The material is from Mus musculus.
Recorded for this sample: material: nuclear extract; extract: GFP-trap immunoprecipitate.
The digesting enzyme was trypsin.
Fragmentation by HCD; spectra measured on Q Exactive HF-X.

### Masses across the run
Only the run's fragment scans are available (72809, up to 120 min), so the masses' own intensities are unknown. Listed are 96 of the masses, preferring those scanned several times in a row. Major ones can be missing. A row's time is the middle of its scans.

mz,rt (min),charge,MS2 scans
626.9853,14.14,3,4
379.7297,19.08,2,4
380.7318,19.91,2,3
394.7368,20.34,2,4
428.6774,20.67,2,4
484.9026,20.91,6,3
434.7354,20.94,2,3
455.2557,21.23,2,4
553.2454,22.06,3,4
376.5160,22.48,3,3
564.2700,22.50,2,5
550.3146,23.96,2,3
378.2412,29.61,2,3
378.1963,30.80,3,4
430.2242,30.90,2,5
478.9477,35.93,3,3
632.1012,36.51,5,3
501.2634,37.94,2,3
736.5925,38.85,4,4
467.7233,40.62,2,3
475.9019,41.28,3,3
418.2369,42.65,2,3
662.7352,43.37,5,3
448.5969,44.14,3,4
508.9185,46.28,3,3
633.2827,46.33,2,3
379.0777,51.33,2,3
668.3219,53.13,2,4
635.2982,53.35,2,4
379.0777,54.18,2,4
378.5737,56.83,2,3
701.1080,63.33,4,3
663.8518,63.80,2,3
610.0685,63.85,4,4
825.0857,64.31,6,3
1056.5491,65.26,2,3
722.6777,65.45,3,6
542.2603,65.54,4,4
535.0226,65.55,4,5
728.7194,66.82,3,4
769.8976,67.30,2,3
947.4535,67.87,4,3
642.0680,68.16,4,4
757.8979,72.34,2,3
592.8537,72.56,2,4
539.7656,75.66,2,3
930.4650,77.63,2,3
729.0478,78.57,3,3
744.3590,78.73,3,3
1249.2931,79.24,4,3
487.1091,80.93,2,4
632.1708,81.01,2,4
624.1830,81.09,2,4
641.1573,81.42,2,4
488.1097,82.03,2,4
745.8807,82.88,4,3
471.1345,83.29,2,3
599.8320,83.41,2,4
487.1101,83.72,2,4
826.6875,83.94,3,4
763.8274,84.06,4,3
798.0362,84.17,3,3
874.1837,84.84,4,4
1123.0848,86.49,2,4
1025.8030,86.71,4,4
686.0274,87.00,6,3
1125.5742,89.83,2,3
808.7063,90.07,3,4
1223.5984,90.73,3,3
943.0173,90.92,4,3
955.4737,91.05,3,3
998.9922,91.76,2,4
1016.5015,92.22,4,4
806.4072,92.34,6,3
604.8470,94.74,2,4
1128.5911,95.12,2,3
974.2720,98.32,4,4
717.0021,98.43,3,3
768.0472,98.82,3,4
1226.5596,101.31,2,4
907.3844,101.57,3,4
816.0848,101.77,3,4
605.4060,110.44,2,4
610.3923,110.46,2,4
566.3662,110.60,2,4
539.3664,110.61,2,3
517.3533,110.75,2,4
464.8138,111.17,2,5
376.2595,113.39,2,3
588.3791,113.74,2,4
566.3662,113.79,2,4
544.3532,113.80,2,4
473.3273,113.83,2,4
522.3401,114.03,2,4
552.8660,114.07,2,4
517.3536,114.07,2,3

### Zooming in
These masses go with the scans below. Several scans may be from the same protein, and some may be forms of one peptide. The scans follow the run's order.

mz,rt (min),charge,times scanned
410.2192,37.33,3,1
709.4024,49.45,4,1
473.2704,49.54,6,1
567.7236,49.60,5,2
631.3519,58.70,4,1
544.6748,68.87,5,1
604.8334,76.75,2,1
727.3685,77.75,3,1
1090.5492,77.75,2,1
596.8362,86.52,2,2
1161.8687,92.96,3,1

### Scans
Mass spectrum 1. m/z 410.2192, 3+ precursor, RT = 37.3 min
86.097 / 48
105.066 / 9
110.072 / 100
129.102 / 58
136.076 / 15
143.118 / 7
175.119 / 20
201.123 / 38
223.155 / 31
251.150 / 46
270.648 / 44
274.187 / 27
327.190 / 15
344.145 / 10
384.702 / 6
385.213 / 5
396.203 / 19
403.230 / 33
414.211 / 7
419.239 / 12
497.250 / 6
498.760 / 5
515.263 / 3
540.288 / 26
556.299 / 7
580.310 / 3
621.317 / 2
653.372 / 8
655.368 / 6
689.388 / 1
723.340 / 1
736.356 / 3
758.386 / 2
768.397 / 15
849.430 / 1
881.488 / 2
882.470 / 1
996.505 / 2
Call: TVYPDPRGAPR (prob. 0.90)
Labelled peaks:
mz,ion
175.119,y1
136.076,immonium Y
327.190,y6(2+)
768.397,y7
653.372,y6
384.702,y7(2+)

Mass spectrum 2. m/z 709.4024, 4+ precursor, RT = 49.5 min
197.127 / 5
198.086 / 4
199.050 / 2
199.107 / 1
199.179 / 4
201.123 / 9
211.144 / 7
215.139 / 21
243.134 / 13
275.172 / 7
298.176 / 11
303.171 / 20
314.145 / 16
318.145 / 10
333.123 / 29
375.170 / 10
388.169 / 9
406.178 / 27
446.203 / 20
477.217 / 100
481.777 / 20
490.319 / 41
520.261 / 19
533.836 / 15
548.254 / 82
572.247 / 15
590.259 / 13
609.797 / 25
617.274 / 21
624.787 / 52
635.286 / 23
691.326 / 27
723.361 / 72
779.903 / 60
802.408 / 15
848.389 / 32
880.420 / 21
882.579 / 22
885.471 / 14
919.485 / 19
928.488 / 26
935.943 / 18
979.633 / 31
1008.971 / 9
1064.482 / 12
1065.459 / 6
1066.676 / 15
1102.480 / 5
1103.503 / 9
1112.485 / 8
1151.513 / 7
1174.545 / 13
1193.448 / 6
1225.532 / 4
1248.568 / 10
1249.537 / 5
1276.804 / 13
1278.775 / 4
Call: RRLDSENSPYLNLPISPPAKKPLTK (prob. 0.90)
Labelled peaks:
mz,ion
723.361,b12(2+)
779.903,b13(2+)
490.319,y9(2+)
979.633,y9
928.488,b16(2+)
609.797,b10(2+)
882.579,y8
919.485,b16-H2O(2+)
533.836,y10(2+)
1276.804,y12
298.176,internal PIS

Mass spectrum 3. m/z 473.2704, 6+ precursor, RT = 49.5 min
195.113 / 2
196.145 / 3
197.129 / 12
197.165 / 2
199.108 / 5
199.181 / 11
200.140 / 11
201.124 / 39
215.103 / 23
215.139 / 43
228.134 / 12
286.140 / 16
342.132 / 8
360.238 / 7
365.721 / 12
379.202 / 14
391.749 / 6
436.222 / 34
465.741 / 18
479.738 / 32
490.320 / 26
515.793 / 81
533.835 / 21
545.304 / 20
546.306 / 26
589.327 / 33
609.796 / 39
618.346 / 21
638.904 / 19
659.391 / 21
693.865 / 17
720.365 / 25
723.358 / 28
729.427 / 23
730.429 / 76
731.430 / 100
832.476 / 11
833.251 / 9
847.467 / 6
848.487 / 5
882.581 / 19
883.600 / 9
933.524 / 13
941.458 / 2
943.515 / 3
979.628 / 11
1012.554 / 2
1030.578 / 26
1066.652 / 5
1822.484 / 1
Same neutral mass as scan 2, at another charge and at about the same time. Recurring here: that scan's b10(2+), b12(2+), y8, y9, y9(2+) and y10(2+).
Call: RRLDSENSPYLNLPISPPAKKPLTK (prob. 0.90)
Labelled peaks:
mz,ion
609.796,b10(2+)
436.222,b7(2+)
479.738,b8(2+)
723.358,b12(2+)
490.320,y9(2+)
533.835,y10(2+)
882.581,y8
638.904,y12(2+)
379.202,b6(2+)
979.628,y9
1066.652,y10

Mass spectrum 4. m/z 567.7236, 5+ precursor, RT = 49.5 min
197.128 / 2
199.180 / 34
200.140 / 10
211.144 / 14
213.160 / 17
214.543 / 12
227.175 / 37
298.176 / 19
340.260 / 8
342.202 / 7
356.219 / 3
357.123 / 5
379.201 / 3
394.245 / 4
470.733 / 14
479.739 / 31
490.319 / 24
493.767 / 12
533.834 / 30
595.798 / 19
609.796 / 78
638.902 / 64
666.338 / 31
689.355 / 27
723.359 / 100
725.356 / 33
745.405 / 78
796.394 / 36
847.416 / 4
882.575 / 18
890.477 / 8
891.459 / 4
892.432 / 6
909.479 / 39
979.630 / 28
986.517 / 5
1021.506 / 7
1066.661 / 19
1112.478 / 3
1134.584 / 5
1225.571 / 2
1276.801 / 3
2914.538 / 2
Same neutral mass as scan 2, in a different charge state and at about the same time. Recurring here: that scan's b10(2+), b12(2+), y8, y9, y9(2+), y10(2+) and y12.
Call: RRLDSENSPYLNLPISPPAKKPLTK (prob. 0.90)
Labelled peaks:
mz,ion
723.359,b12(2+)
609.796,b10(2+)
638.902,y12(2+)
479.739,b8(2+)
666.338,b11(2+)
533.834,y10(2+)
979.630,y9
490.319,y9(2+)
298.176,internal PIS
1066.661,y10
882.575,y8
211.144,internal LP
470.733,b8-H2O(2+)
200.140,internal AK
394.245,internal PPAK
1276.801,y12
379.201,b6(2+)

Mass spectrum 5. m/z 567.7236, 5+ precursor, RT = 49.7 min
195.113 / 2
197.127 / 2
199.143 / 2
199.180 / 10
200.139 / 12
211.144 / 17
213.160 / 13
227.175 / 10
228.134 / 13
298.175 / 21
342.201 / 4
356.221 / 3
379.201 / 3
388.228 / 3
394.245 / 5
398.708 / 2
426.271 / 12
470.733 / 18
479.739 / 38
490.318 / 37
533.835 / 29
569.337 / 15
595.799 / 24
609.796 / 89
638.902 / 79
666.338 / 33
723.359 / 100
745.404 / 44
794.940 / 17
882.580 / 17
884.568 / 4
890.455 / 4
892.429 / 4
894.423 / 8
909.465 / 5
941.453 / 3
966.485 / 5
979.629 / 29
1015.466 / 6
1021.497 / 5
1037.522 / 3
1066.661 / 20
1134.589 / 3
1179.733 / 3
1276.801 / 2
The same precursor as scan 4 and at about the same time. Recurring here: scan 4's b12(2+), y8, y9, y9(2+), y10, y10(2+), y12 and y12(2+).
Call: RRLDSENSPYLNLPISPPAKKPLTK (prob. 0.90)
Labelled peaks:
mz,ion
723.359,b12(2+)
609.796,b10(2+)
638.902,y12(2+)
479.739,b8(2+)
490.318,y9(2+)
666.338,b11(2+)
533.835,y10(2+)
979.629,y9
298.175,internal PIS
1066.661,y10
470.733,b8-H2O(2+)
882.580,y8
211.144,internal LP
228.134,internal LN
426.271,y12(3+)
200.139,internal AK
394.245,internal PPAK
379.201,b6(2+)
1276.801,y12
195.113,internal PP

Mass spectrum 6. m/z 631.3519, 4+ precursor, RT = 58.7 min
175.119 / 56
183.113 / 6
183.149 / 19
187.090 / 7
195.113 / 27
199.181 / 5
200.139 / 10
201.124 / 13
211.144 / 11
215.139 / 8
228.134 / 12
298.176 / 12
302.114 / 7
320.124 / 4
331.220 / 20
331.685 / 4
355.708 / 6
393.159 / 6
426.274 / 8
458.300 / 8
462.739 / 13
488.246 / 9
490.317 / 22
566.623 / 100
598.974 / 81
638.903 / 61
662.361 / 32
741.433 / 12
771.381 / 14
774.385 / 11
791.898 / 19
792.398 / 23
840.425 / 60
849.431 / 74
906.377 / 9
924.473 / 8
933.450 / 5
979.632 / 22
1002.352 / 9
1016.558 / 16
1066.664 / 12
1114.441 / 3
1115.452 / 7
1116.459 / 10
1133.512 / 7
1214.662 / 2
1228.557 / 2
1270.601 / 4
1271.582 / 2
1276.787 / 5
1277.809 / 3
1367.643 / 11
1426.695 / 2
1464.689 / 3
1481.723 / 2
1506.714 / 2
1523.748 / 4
Relative to scan 3, the neutral mass is about 312.20 Da lighter. Recurring here: scan 3's y9, y9(2+), y10 and y12(2+).
Call: LDSENSPYLNLPISPPAKKPLTK (prob. 0.90)
Labelled peaks:
mz,ion
638.903,y12(2+)
490.317,y9(2+)
979.632,y9
201.124,a2
1066.664,y10
906.377,b8
426.274,y12(3+)
458.300,y4
1133.512,b10
1276.787,y12

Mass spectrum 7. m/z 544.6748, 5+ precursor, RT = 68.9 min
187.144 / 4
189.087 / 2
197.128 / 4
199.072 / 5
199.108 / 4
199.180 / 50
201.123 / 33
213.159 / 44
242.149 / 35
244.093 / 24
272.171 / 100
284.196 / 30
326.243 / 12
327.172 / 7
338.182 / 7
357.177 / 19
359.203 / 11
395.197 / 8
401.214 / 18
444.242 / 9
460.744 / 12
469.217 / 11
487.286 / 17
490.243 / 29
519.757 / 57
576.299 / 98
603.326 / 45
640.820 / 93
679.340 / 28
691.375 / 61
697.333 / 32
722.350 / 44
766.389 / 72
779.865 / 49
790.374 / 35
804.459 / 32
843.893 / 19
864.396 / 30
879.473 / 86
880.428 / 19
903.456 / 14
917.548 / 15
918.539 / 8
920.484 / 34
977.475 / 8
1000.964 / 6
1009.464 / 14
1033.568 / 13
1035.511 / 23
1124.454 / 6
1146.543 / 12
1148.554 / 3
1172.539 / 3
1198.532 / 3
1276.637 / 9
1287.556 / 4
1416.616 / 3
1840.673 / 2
Call: LQDLLHEALQDYELSQRHEEPR (prob. 0.99)
Labelled peaks:
mz,ion
272.171,y2
576.299,y9(2+)
640.820,y10(2+)
519.757,y8(2+)
779.865,y12(2+)
722.350,y11(2+)
242.149,b2
920.484,b8
201.123,internal LS
244.093,internal QD
843.893,y13(2+)
357.177,b3
401.214,y3
903.456,b8-NH3
1033.568,b9
460.744,b8(2+)

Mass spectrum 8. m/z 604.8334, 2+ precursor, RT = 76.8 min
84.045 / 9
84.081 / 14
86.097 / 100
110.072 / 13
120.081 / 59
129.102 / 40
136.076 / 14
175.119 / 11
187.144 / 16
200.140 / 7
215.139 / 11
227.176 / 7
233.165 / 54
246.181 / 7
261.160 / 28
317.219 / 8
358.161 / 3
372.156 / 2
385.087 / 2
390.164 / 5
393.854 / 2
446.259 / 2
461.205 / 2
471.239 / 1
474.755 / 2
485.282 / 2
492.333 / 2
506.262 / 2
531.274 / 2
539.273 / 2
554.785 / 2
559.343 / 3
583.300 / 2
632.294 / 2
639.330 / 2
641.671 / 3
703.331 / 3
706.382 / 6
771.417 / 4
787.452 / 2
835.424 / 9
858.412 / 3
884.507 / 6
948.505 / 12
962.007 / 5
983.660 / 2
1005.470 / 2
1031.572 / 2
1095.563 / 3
Call: LFLEM[Oxidation]LEAKV (prob. 0.99)
Labelled peaks:
mz,ion
86.097,immonium L/I
120.081,immonium F
233.165,a2
261.160,b2
84.081,immonium K-NH3
948.505,y8
835.424,y7
84.045,immonium E-H2O
317.219,y3
200.140,internal AK
246.181,y2
706.382,y6
884.507,y8-CH4SO
1095.563,y9
559.343,y5
446.259,y4
474.755,y8(2+)
1031.572,y9-CH4SO
461.205,internal M[Oxidation]LEA
485.282,b4-H2O

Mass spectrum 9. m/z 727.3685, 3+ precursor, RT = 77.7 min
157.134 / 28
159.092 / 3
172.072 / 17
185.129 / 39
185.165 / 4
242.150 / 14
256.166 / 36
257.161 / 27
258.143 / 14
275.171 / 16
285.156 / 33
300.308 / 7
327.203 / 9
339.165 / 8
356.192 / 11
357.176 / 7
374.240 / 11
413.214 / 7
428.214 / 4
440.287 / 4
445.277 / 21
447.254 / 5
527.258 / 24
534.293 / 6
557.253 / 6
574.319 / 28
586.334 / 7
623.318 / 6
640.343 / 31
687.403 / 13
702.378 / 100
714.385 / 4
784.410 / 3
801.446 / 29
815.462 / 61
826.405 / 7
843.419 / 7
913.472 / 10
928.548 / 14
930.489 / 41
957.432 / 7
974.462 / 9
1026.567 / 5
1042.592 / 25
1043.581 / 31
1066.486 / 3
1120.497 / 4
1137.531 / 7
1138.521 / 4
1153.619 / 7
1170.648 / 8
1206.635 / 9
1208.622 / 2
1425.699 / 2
Call: ALALANSDSMYIENLEAVQK (prob. 0.99)
Labelled peaks:
mz,ion
930.489,y8
185.129,b2
256.166,b3
1043.581,y9
801.446,y7
574.319,y5
157.134,a2
257.161,y2-H2O
445.277,y4
275.171,y2
258.143,y2-NH3
687.403,y6
374.240,y3
974.462,b10
1206.635,y10
339.165,internal IEN-H2O
357.176,internal IEN
843.419,b9
957.432,b10-NH3
1137.531,b11
440.287,b5
428.214,internal NLEA
1120.497,b11-NH3

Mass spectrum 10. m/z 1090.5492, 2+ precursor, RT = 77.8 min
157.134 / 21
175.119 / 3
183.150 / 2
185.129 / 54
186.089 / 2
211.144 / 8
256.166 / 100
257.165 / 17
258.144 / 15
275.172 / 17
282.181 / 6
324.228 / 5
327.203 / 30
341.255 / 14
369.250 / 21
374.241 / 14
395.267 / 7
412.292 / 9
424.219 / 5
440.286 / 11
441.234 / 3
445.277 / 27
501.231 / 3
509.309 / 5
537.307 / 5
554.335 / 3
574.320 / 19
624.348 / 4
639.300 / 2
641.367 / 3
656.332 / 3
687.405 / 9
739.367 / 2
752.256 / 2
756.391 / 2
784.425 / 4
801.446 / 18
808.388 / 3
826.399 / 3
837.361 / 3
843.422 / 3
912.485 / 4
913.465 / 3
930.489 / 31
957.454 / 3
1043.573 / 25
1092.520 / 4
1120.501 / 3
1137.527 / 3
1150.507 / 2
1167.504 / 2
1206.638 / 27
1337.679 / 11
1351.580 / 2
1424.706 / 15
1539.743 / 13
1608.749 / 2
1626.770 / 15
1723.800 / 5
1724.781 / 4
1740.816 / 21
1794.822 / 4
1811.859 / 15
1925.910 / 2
Same neutral mass as scan 9, at another charge and at about the same time. Recurring here: that scan's y3, y4, y5, y6, y7, y8, y9 and y10.
Call: ALALANSDSMYIENLEAVQK (prob. 0.99)
Labelled peaks:
mz,ion
256.166,b3
185.129,b2
930.489,y8
1206.638,y10
445.277,y4
1043.573,y9
369.250,b4
157.134,a2
1740.816,y15
574.320,y5
801.446,y7
275.172,y2
1424.706,y12
1811.859,y16
1626.770,y14
258.144,y2-NH3
341.255,a4
374.241,y3
1539.743,y13
440.286,b5
1337.679,y11
687.405,y6
412.292,a5
1723.800,y15-NH3
537.307,b6-NH3
1794.822,y16-NH3
784.425,y7-NH3
912.485,y8-H2O
913.465,y8-NH3
641.367,b7
826.399,b9-NH3
1120.501,b11-NH3
554.335,b6
1137.527,b11
843.422,b9
756.391,b8
1608.749,y14-H2O
186.089,internal AN
739.367,b8-NH3

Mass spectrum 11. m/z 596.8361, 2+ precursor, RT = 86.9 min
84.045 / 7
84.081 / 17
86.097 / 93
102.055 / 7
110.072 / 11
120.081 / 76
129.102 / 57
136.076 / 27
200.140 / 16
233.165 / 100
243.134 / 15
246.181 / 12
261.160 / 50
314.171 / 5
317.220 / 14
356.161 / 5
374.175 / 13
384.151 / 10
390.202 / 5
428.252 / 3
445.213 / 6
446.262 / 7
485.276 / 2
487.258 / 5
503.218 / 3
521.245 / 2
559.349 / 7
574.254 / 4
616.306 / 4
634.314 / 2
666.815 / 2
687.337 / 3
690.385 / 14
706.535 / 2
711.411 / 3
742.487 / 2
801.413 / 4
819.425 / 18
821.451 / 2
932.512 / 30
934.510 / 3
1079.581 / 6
Relative to scan 8, the neutral mass is about 15.99 Da lighter. Recurring here: that scan's b2, y2, y3, y4 and y5. Shifted by that mass: that scan's y6 to 690.385, y7 to 819.425, y8 to 932.512, y9 to 1079.581.
Call: LFLEMLEAKV (prob. 0.99)
Labelled peaks:
mz,ion
233.165,a2
86.097,immonium L/I
120.081,immonium F
261.160,b2
932.512,y8
819.425,y7
84.081,immonium K-NH3
200.140,internal AK
243.134,internal LE
317.220,y3
690.385,y6
374.175,internal LEM
246.181,y2
559.349,y5
446.262,y4
84.045,immonium E-H2O
102.055,immonium E
1079.581,y9
445.213,internal MLEA
314.171,internal LEA
356.161,internal LEM-H2O
390.202,internal FLE
487.258,internal LEML
801.413,y7-H2O
503.218,internal EMLE
428.252,y4-H2O
521.245,internal FLEM
485.276,b4-H2O

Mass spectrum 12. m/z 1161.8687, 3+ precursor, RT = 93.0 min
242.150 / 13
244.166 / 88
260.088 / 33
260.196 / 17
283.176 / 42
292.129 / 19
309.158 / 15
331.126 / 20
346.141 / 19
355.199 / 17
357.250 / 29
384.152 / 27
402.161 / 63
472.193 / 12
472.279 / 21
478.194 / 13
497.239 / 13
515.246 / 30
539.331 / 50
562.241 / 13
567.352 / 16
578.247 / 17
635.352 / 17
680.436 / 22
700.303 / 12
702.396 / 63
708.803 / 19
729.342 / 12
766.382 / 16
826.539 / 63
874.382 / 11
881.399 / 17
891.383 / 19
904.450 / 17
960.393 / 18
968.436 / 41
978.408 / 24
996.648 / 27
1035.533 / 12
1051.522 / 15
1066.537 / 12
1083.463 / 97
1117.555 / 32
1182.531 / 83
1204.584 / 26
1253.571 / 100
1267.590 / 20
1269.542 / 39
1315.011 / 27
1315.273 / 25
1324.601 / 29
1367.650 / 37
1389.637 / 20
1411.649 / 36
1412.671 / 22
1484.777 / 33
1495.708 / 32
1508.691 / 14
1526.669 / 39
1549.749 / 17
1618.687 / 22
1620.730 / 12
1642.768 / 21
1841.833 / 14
Call: LLPPNSSSSSFSYQFSDLDSAAVDSDMYDLPK (prob. 0.99)
Labelled peaks:
mz,ion
1253.571,y11
1083.463,y9
244.166,y2
1182.531,y10
968.436,y8
1526.669,y14
1367.650,b13
1411.649,y13
1495.708,b14
1117.555,b11
357.250,y3
1324.601,y12
1204.584,b12
1642.768,b15
472.279,y4
292.129,internal YQ
881.399,y7
766.382,y6
309.158,internal PPN
1841.833,y17
242.150,internal AAV
478.194,internal QFSD

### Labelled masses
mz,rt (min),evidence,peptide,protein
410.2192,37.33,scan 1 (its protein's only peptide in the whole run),TVYPDPRGAPR,Alkbh3 (rests on one peptide)
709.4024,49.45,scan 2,RRLDSENSPYLNLPISPPAKKPLTK,Esrrb
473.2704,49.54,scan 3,RRLDSENSPYLNLPISPPAKKPLTK,Esrrb
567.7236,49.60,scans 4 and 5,RRLDSENSPYLNLPISPPAKKPLTK,Esrrb
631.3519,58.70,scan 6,LDSENSPYLNLPISPPAKKPLTK,Esrrb
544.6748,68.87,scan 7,LQDLLHEALQDYELSQRHEEPR,Esrrb
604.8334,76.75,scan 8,LFLEM[Oxidation]LEAKV,Esrrb (or a close relative)
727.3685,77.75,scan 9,ALALANSDSMYIENLEAVQK,Esrrb
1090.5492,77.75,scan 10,ALALANSDSMYIENLEAVQK,Esrrb
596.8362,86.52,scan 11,LFLEMLEAKV,Esrrb (or a close relative)
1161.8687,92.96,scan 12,LLPPNSSSSSFSYQFSDLDSAAVDSDMYDLPK,Emd

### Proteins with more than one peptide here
- Scans 2, 3, 4, 5, 6, 7, 8, 9, 10 and 11: 5 peptides of Steroid hormone receptor ERR2 (Esrrb, Q61539). These scans cover residues 187-211, 346-387 and 424-433 of its 433 residues. 1 of the peptides could also come from a close relative.